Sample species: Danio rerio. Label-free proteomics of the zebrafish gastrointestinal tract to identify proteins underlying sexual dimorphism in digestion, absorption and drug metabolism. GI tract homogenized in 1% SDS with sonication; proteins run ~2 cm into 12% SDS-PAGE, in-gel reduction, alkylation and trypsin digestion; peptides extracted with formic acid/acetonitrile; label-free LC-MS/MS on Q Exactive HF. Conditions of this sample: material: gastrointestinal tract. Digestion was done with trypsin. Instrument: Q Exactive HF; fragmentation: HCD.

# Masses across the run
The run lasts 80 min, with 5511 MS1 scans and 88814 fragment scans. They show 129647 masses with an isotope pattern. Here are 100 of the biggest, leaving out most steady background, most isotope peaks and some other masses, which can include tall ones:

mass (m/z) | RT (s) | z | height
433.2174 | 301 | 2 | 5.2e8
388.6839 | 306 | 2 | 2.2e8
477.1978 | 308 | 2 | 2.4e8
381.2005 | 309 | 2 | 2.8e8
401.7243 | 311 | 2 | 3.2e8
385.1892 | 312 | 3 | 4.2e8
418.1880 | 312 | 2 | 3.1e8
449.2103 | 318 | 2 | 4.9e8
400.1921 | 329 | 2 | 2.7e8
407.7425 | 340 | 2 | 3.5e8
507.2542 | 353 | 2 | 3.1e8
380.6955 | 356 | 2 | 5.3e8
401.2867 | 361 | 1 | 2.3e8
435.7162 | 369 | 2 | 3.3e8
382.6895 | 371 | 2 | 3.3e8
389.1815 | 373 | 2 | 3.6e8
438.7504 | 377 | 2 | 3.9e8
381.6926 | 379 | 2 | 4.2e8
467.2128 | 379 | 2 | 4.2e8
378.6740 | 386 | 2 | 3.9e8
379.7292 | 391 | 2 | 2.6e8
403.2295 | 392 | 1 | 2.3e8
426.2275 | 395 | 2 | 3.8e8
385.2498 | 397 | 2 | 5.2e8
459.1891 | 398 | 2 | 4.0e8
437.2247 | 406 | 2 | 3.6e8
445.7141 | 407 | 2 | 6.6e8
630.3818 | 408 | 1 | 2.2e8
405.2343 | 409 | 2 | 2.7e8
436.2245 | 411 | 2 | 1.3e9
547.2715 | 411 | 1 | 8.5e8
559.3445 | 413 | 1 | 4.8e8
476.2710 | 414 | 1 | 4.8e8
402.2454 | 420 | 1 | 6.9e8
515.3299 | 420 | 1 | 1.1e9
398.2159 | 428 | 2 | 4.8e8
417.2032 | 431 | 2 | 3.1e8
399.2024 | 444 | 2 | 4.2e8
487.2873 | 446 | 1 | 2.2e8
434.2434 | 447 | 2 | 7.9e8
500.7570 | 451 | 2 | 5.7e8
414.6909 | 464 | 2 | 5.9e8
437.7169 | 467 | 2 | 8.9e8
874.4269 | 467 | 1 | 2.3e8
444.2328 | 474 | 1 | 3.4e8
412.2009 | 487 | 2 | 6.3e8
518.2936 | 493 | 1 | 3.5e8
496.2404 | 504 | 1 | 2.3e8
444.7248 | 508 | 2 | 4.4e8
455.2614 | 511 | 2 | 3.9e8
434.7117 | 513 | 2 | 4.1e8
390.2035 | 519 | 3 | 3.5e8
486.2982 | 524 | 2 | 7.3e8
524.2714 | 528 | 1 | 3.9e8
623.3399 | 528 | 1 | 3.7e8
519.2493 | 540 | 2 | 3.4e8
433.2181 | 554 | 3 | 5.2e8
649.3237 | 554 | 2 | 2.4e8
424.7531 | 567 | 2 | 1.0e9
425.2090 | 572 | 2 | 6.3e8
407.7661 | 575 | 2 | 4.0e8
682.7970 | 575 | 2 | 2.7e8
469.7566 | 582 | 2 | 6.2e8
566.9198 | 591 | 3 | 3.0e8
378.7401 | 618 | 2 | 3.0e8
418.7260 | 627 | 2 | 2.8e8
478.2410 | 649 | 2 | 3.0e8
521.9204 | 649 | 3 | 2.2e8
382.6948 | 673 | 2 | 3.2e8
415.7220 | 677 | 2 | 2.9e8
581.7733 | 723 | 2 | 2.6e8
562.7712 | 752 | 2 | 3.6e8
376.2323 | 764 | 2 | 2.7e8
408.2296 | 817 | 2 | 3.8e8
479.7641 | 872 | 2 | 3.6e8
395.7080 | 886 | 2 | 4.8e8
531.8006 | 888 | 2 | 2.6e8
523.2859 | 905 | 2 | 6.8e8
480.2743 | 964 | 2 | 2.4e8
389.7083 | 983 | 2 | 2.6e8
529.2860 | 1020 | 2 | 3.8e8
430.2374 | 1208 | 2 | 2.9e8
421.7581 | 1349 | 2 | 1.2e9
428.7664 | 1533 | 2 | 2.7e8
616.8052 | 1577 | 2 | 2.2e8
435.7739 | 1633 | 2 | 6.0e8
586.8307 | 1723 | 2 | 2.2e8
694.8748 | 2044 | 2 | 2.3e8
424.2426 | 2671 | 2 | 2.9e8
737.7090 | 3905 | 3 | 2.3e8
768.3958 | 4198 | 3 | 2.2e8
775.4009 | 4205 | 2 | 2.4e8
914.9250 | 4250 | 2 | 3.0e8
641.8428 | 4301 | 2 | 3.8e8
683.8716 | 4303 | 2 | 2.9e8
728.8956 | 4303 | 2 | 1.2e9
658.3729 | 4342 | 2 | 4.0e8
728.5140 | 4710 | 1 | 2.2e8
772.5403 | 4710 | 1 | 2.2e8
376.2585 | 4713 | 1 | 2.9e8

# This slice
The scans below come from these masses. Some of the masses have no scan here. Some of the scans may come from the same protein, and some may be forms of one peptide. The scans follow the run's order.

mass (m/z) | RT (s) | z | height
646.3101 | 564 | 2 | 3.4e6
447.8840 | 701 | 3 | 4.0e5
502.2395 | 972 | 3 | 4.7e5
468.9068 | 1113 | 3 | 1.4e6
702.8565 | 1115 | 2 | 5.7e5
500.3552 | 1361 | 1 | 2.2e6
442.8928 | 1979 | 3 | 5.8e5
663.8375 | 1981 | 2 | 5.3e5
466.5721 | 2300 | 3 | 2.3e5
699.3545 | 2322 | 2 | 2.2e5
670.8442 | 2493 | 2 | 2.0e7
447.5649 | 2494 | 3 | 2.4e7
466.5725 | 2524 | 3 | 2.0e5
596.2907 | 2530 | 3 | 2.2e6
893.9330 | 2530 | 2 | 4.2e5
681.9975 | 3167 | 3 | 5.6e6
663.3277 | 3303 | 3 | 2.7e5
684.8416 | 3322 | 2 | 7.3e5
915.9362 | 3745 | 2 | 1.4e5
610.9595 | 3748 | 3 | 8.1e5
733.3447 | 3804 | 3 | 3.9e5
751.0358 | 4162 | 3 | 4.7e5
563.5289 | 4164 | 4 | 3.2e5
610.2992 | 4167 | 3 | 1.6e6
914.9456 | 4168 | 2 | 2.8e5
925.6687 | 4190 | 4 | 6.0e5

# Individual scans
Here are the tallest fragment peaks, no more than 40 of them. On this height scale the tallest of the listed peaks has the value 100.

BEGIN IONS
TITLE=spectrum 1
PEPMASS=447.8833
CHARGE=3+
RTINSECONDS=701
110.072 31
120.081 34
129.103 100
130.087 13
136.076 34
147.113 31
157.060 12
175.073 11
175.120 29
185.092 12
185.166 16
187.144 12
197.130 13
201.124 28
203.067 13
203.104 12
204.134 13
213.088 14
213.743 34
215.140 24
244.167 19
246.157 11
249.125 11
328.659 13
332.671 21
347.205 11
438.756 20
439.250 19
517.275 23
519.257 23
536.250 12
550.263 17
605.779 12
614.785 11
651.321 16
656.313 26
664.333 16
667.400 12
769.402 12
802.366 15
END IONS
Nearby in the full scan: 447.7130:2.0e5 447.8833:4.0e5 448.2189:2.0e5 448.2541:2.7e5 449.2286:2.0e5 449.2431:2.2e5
Top hit: IEGDSALHGDTAR 99%
Fragment assignments:
110.072: immonium H
175.120: y1
215.140: a2
246.157: y2
328.659: y6++
347.205: y3
519.257: y5
550.263: y11++
605.779: y12-H2O++
614.785: y12++
656.313: y6
769.402: y7

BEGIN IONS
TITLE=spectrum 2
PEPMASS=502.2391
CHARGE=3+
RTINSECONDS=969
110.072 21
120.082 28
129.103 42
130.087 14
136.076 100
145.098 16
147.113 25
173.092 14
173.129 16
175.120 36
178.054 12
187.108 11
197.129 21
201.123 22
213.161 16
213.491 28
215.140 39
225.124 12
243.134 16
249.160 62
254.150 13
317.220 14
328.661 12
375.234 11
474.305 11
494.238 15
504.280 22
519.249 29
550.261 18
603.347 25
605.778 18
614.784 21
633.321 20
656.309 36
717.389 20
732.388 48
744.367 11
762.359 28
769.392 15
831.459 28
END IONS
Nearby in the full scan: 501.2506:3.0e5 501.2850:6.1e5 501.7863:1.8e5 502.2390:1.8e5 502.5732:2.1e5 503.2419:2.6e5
Against scan 1, the neutral mass is about 163.07 Da heavier. Recurring here: that scan's y1, y5, y6, y6++, y7, y11++ and y12++.
Top hit: YIEGDSALHGDTAR 90%
Fragment assignments:
110.072: immonium H
136.076: immonium Y
175.120: y1
249.160: a2
328.661: y6++
519.249: y5
550.261: y11++
605.778: y12-H2O++
614.784: y12++
656.309: y6
769.392: y7

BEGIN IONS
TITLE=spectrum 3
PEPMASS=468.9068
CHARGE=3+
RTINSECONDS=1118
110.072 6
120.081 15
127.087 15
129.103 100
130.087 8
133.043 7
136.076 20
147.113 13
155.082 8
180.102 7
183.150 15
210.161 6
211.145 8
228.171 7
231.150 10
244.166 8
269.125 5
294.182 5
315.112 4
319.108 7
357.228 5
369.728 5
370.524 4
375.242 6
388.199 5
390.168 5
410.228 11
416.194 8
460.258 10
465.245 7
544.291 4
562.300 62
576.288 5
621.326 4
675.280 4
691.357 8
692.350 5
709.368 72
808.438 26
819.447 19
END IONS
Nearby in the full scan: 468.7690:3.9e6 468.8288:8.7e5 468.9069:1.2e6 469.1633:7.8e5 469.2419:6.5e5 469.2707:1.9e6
Top hit: GPC[Carbamidomethyl]SALPNHVGAPK 90%
Fragment assignments:
110.072: immonium H
127.087: a2
129.103: y1-H2O
130.087: y1-NH3
133.043: immonium C(cam)
147.113: y1
155.082: b2
244.166: y2
315.112: b3
410.228: y8++
819.447: y8
Apparently also in the isolation window: KVFPGNFK/2 at m/z 468.77, with b2 228.171, y2 294.182, b3 375.242, y4 465.245, y5 562.300, y6 709.368, y7 808.438

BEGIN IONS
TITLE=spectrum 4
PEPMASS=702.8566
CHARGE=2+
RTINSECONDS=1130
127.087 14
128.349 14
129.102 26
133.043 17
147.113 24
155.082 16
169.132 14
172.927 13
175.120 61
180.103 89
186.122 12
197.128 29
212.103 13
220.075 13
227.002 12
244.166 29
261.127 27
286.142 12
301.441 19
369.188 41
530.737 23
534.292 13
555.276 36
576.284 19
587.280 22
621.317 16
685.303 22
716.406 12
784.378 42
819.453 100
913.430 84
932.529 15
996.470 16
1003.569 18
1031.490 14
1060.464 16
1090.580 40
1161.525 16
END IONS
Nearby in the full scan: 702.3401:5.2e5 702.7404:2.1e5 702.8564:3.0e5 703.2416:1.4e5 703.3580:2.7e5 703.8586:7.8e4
Same neutral mass as scan 3, in a different charge state and at about the same time. The peaks in common include scan 3's b2, y1, y2 and y8.
Top hit: GPC[Carbamidomethyl]SALPNHVGAPK 99%
Fragment assignments:
127.087: a2
129.102: y1-H2O
133.043: immonium C(cam)
147.113: y1
155.082: b2
244.166: y2
819.453: y8
932.529: y9
1003.569: y10
1090.580: y11
1161.525: b12

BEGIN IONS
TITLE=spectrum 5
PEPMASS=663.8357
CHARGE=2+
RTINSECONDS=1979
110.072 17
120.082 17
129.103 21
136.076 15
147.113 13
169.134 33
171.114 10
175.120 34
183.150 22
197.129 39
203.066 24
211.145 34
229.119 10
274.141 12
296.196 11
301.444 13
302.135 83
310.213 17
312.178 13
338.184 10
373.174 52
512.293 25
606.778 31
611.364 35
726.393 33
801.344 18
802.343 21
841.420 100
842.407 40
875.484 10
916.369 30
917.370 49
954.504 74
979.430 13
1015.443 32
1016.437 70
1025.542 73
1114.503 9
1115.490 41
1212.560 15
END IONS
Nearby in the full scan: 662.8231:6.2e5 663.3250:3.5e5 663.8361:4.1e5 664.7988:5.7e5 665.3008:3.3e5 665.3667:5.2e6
Top hit: SDVAIDDVSLHR 99%
Fragment assignments:
110.072: immonium H
171.114: int VA
175.120: y1
203.066: b2
229.119: int ID
274.141: a3
302.135: b3
312.178: y2
338.184: int SLH
373.174: b4
512.293: y4
611.364: y5
726.393: y6
841.420: y7
954.504: y8
1025.542: y9

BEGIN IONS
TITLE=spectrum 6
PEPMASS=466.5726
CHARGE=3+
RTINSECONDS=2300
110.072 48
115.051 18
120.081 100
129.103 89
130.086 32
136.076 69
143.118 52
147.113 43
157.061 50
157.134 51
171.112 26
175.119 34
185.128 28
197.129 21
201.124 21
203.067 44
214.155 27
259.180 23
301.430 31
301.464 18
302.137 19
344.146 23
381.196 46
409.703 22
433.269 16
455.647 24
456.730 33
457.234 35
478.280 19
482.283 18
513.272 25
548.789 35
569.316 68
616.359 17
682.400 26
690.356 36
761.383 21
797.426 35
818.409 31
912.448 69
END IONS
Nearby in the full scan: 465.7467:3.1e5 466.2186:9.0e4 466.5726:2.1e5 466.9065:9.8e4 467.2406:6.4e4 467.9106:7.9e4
Top hit: SDVAIDDISLH[Carbamidomethyl]R 75%; alternatively something else 25%
Fragment assignments:
110.072: immonium H
175.119: y1
203.067: b2
302.137: b3
344.146: int IDD
456.730: y7++
457.234: y7++ isotope
482.283: y3
513.272: y8++
548.789: y9++
569.316: y4
682.400: y5
797.426: y6
912.448: y7

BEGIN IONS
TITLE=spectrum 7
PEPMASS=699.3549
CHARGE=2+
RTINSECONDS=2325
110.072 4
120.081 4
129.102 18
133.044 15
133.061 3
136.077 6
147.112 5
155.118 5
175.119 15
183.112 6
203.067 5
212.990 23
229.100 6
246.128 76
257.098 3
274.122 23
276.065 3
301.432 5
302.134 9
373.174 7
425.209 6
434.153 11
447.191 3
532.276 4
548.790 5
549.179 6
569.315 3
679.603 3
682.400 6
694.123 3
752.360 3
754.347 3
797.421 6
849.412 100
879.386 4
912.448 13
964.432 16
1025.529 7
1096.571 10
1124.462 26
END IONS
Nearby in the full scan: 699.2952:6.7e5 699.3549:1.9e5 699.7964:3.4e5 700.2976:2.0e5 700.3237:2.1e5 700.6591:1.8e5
Top hit: SDVAIDDISLH[Carbamidomethyl]R 70%; alternatively something else 30%
Fragment assignments:
110.072: immonium H
175.119: y1
203.067: b2
302.134: b3
373.174: b4
548.790: y9++
569.315: y4
682.400: y5
797.421: y6
912.448: y7
1025.529: y8
1096.571: y9

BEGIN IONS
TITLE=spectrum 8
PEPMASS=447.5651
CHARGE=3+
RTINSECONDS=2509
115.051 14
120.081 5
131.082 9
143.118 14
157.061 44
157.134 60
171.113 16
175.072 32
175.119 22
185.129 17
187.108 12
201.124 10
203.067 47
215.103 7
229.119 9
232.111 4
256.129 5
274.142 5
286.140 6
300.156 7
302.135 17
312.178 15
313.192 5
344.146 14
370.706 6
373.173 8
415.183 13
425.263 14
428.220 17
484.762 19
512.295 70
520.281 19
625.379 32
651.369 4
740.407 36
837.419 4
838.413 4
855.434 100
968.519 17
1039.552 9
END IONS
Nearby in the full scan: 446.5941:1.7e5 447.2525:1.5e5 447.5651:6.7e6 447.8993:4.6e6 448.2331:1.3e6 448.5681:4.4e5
Top hit: SDVAIDDISLHR 99%
Fragment assignments:
143.118: int VA-CO
157.134: int AI-CO
171.113: int VA
175.072: a2
175.119: y1
185.129: int AI
187.108: int DV-CO
201.124: int IS
203.067: b2
215.103: int DV
229.119: int ID
274.142: a3
286.140: int DVA
300.156: int AID
302.135: b3
312.178: y2
313.192: y5++
344.146: int IDD
370.706: y6++
373.173: b4
415.183: int AIDD
425.263: y3
428.220: y7++
484.762: y8++
512.295: y4
520.281: y9++
625.379: y5
740.407: y6
837.419: y7-H2O
838.413: y7-NH3
855.434: y7
968.519: y8
1039.552: y9

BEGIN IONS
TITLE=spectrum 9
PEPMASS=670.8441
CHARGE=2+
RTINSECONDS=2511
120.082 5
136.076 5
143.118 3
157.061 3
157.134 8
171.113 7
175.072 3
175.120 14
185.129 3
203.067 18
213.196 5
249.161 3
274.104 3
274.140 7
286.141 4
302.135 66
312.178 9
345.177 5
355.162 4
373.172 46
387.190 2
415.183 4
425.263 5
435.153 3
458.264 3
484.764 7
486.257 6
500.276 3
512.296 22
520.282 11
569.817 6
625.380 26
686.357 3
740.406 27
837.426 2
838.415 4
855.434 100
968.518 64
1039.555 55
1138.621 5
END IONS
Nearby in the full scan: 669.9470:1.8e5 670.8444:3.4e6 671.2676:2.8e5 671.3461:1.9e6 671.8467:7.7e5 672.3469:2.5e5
The same neutral mass as scan 8, in a different charge state and at about the same time. Recurring here: that scan's y4, y5, y6, y7, y8, y8++, y9 and y9++.
Top hit: SDVAIDDISLHR 99%
Fragment assignments:
143.118: int VA-CO
157.134: int AI-CO
171.113: int VA
175.072: a2
175.120: y1
185.129: int AI
203.067: b2
274.140: a3
286.141: int DVA
302.135: b3
312.178: y2
345.177: a4
355.162: b4-H2O
373.172: b4
415.183: int AIDD
425.263: y3
458.264: a5
484.764: y8++
486.257: b5
512.296: y4
520.282: y9++
569.817: y10++
625.380: y5
740.406: y6
837.426: y7-H2O
838.415: y7-NH3
855.434: y7
968.518: y8
1039.555: y9
1138.621: y10

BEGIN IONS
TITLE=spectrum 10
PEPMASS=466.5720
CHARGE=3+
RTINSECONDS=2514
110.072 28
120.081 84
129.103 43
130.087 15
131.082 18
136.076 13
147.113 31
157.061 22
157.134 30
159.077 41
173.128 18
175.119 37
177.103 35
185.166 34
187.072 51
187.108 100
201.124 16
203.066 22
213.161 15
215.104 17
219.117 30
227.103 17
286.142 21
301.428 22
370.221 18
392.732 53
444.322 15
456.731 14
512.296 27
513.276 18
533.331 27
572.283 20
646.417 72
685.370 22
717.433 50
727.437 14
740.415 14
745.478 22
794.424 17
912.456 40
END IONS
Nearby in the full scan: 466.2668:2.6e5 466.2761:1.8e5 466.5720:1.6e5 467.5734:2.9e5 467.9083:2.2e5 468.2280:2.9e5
Against scan 9, this peptide measures about 57.02 Da heavier. Shared peaks include that scan's b2, y1 and y4. Shifted by that mass, divided by the ion's charge: scan 9's y7 to 912.456, y8++ to 513.276.
Top hit: SDVAID[Carbamidomethyl]DISLHR 65%; alternatively SDVAIDD[Carbamidomethyl]ISLHR 10%; alternatively something else 25%
Positional isomers that this scan does not fully resolve.
Fragment assignments for the first candidate:
110.072: immonium H
175.119: y1
203.066: b2
456.731: y7++
512.296: y4
513.276: y8++
912.456: y7

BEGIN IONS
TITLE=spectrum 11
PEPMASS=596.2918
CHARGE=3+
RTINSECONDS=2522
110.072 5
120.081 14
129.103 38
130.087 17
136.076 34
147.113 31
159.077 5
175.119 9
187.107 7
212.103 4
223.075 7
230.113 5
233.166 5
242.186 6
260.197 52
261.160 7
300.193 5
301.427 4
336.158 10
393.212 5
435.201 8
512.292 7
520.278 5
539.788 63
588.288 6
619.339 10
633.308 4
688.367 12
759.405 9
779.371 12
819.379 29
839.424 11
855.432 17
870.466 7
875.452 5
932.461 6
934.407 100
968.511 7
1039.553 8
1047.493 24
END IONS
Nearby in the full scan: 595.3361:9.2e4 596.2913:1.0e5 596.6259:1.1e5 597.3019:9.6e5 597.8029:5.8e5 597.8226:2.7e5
Relative to scan 9, the neutral mass is about 446.18 Da heavier. The peaks in common include that scan's y1, y4, y7, y8, y9 and y9++.
Top hit: GSSSQSDVAIDDISLHR 90%
Fragment assignments:
110.072: immonium H
175.119: y1
512.292: y4
520.278: y9++
855.432: y7
968.511: y8
1039.553: y9

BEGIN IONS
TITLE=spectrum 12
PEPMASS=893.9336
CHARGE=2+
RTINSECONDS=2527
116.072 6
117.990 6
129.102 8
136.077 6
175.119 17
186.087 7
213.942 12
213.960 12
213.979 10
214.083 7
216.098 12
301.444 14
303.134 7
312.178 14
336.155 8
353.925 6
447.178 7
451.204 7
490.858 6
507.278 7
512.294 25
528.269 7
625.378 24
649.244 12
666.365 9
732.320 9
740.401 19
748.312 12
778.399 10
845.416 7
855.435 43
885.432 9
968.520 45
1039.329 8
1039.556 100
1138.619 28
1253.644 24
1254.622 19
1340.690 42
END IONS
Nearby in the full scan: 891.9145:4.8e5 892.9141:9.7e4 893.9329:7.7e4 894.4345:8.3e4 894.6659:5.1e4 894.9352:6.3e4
Same neutral mass as scan 11, at another charge and at about the same time. Recurring here: that scan's y1, y4, y7, y8 and y9.
Top hit: GSSSQSDVAIDDISLHR 99%
Fragment assignments:
175.119: y1
214.083: b3-H2O
216.098: int SQ
312.178: y2
447.178: b5
512.294: y4
625.378: y5
649.244: b7
740.401: y6
748.312: b8
778.399: y14++
855.435: y7
885.432: precursor-NH3++
968.520: y8
1039.556: y9
1138.619: y10
1253.644: y11
1340.690: y12

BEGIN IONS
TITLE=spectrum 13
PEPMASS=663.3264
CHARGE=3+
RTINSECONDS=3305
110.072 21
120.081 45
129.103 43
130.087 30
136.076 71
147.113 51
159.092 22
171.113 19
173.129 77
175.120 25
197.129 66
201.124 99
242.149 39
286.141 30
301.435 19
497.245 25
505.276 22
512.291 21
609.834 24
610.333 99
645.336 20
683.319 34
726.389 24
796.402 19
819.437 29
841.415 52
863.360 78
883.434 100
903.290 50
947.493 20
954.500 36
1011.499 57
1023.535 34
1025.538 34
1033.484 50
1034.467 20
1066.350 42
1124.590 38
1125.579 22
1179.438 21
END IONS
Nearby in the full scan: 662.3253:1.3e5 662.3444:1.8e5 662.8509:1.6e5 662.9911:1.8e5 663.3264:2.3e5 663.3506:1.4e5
Top hit: RGSSSWSDVAIDDVSLHR at M+1 90%
Fragment assignments:
110.072: immonium H
159.092: immonium W
175.120: y1
286.141: int DVA
512.291: y4
726.389: y6
841.415: y7
863.360: b8
954.500: y8
1025.538: y9
1033.484: b10
1124.590: y10

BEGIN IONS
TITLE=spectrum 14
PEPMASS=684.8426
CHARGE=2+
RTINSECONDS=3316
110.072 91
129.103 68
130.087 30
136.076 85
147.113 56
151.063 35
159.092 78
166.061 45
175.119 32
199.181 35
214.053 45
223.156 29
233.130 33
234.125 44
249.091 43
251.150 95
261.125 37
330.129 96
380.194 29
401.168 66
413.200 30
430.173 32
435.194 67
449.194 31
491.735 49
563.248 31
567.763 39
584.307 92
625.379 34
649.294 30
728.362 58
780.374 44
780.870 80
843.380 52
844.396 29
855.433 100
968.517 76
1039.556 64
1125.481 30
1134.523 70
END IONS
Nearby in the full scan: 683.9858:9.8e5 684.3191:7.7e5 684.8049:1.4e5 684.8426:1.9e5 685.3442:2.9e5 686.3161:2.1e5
Top hit: [Formyl]-SDVAIDDISLHR 30%; alternatively S[Formyl]DVAIDDISLHR 10%; alternatively something else 60%
Positional isomers that this scan does not fully resolve.
Fragment assignments for the first candidate:
110.072: immonium H
175.119: y1
330.129: b3
401.168: b4
625.379: y5
855.433: y7
968.517: y8
1039.556: y9

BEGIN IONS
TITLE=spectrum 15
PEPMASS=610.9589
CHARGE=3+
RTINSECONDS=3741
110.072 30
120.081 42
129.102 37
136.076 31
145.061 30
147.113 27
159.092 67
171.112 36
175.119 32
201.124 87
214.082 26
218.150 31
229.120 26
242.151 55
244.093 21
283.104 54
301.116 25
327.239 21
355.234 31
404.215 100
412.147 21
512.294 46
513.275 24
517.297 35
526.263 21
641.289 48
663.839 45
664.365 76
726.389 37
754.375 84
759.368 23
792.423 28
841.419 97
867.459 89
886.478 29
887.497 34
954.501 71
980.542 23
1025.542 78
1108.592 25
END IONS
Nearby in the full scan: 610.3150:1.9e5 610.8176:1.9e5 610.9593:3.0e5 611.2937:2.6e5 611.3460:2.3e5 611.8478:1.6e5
Compared with scan 5, the neutral mass is about 504.20 Da heavier. The peaks in common include scan 5's y1, y4, y6, y7, y8 and y9.
Top hit: GSSSWSDVAIDDVSLHR 99%
Fragment assignments:
110.072: immonium H
145.061: b2
159.092: immonium W
175.119: y1
214.082: b3-H2O
301.116: b4-H2O
512.294: y4
513.275: y9++
663.839: y12++
726.389: y6
841.419: y7
954.501: y8
1025.542: y9

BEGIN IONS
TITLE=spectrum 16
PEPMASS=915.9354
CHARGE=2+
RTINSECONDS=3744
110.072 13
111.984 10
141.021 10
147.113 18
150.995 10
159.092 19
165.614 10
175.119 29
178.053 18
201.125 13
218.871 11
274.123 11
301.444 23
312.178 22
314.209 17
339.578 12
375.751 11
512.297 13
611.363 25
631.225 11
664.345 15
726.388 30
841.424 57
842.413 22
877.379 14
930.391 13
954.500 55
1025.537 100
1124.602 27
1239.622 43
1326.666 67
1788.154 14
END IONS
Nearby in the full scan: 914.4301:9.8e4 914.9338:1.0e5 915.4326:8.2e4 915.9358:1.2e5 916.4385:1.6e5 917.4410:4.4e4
Same neutral mass as scan 15, at another charge and at about the same time. Recurring here: that scan's y1, y4, y6, y7, y8 and y9.
Top hit: GSSSWSDVAIDDVSLHR 99%
Fragment assignments:
110.072: immonium H
159.092: immonium W
175.119: y1
201.125: int SL
312.178: y2
512.297: y4
611.363: y5
726.388: y6
841.424: y7
877.379: b9
954.500: y8
1025.537: y9
1124.602: y10
1239.622: y11
1326.666: y12

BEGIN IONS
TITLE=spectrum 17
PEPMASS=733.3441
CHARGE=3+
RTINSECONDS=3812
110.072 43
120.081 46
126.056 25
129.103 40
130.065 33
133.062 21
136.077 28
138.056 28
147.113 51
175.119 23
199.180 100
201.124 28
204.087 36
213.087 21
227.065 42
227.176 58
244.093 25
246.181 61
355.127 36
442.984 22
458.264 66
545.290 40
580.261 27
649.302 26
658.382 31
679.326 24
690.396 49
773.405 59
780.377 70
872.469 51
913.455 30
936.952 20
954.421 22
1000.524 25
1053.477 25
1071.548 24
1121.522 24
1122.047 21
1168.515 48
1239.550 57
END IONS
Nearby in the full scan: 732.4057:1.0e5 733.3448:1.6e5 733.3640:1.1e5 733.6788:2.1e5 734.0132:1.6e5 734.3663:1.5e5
Top hit: EDQGNM[Oxidation]WHLAQVDLSPDVK 99%
Fragment assignments:
110.072: immonium H
129.103: y1-H2O
147.113: y1
227.065: b2-H2O
246.181: y2
355.127: b3-H2O
458.264: y4
545.290: y5
658.382: y6
773.405: y7
872.469: y8
913.455: y16++
1000.524: y9
1071.548: y10

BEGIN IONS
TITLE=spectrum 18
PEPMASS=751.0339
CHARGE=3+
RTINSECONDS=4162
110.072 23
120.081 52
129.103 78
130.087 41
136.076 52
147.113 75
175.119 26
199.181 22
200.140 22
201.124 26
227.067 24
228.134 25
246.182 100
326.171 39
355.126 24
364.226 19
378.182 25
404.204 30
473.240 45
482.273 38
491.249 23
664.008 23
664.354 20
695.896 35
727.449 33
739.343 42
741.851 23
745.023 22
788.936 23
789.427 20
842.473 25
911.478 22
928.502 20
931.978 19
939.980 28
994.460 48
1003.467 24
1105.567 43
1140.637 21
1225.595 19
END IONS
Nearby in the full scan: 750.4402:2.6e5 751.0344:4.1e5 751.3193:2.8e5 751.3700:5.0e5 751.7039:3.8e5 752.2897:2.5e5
Top hit: EDQGNMWHLAQVDLRPDVK 99%
Fragment assignments:
110.072: immonium H
129.103: y1-H2O
130.087: y1-NH3
147.113: y1
200.140: int QV-CO
227.067: b2-H2O
228.134: int QV
246.182: y2
355.126: b3-H2O
364.226: y6++
482.273: int DLRP
695.896: y12++
727.449: y6
745.023: precursor-H2O+++
788.936: y13++
842.473: y7
911.478: y15++
939.980: y16++
994.460: b17-H2O++
1003.467: b17++
1140.637: y10

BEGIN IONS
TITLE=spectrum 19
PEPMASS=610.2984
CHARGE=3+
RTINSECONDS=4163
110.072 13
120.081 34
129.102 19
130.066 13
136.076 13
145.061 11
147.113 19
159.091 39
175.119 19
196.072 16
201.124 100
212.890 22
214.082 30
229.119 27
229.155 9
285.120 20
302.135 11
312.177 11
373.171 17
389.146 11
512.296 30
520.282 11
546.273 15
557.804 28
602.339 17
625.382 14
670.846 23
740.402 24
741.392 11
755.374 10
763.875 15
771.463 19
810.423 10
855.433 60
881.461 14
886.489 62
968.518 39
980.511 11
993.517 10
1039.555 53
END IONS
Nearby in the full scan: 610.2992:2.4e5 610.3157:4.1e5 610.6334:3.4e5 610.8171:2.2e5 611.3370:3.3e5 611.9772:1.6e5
Against scan 9, this peptide measures about 488.20 Da heavier. Recurring here: scan 9's y2, y4, y5, y6, y7, y8, y9 and y9++.
Top hit: GSSAWSDVAIDDISLHR 99%
Fragment assignments:
110.072: immonium H
145.061: b2
159.091: immonium W
175.119: y1
201.124: int IS
214.082: b3-H2O
229.119: int ID
285.120: b4-H2O
302.135: int SDV
312.177: y2
373.171: int SDVA
389.146: int WSD
512.296: y4
520.282: y9++
625.382: y5
670.846: y12++
740.402: y6
755.374: y13-NH3++
855.433: y7
968.518: y8
1039.555: y9

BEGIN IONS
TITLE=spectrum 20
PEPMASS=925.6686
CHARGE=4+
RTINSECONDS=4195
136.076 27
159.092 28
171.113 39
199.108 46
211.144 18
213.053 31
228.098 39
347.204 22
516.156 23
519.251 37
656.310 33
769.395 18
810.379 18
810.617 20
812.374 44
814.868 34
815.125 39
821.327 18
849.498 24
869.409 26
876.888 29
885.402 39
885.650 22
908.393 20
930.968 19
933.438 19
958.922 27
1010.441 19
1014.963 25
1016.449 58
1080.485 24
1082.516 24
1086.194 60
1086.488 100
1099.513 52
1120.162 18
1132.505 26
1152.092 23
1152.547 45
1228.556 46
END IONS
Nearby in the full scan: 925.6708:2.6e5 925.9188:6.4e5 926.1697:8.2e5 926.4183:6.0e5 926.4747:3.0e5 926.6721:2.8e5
Against scan 2, this peptide measures about 2194.95 Da heavier. The peaks in common include scan 2's y5, y6 and y7.
Top hit: GSTPTPLTGPSSDHTTGSGFYM[Oxidation]YIEGDSALHGDTAR 60%; alternatively something else 40%
Fragment assignments:
136.076: immonium Y
228.098: b3-H2O
347.204: y3
519.251: y5
656.310: y6
769.395: y7
1099.513: y11
1132.505: y21++
1228.556: y12

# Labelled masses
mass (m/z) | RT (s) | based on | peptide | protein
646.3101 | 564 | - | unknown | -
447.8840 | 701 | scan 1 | IEGDSALHGDTAR | wu:fb63a08
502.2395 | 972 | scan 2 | YIEGDSALHGDTAR | wu:fb63a08
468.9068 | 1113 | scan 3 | GPC[Carbamidomethyl]SALPNHVGAPK | wu:fb63a08
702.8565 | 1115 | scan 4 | GPC[Carbamidomethyl]SALPNHVGAPK | wu:fb63a08
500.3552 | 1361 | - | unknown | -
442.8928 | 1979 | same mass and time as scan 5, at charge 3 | SDVAIDDVSLHR | wu:fb63a08
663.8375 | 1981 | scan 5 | SDVAIDDVSLHR | wu:fb63a08
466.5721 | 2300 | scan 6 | SDVAIDDISLH[Carbamidomethyl]R (uncertain) | wu:fb63a08, if the peptide is right
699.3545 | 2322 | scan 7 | SDVAIDDISLH[Carbamidomethyl]R (uncertain) | wu:fb63a08, if the peptide is right
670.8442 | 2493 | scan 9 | SDVAIDDISLHR | wu:fb63a08
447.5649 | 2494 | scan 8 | SDVAIDDISLHR | wu:fb63a08
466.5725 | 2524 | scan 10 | SDVAID[Carbamidomethyl]DISLHR (uncertain) | wu:fb63a08, if the peptide is right
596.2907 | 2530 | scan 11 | GSSSQSDVAIDDISLHR | wu:fb63a08
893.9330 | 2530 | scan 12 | GSSSQSDVAIDDISLHR | wu:fb63a08
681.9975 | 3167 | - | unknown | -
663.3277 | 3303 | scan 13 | RGSSSWSDVAIDDVSLHR at M+1 | wu:fb63a08
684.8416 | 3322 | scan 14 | [Formyl]-SDVAIDDISLHR (only a guess) | wu:fb63a08, if the peptide is right
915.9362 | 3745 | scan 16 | GSSSWSDVAIDDVSLHR | wu:fb63a08
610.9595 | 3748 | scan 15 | GSSSWSDVAIDDVSLHR | wu:fb63a08
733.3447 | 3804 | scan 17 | EDQGNM[Oxidation]WHLAQVDLSPDVK | wu:fb63a08
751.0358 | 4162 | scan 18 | EDQGNMWHLAQVDLRPDVK | wu:fb63a08
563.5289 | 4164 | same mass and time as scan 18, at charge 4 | EDQGNMWHLAQVDLRPDVK | wu:fb63a08
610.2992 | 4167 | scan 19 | GSSAWSDVAIDDISLHR | wu:fb63a08
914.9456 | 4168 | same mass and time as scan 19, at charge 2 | GSSAWSDVAIDDISLHR | wu:fb63a08
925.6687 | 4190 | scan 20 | GSTPTPLTGPSSDHTTGSGFYM[Oxidation]YIEGDSALHGDTAR (uncertain) | wu:fb63a08, if the peptide is right

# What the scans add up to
- Scans 1, 2, 3, 4, 5, 8, 9, 11, 12, 13, 15, 16, 17, 18 and 19: 11 peptides of MAM and LDL-receptor class A domain-containing protein 1 isoform X1 (wu:fb63a08, A0AC58HW96). These scans cover residues 1108-1121, 1196-1213, 1365-1383, 1398-1409, 1757-1775, 1785-1801, 2177-2193 and 2782-2795 of its 3024 residues. Scans 6, 7, 10, 14 and 20 may belong here too.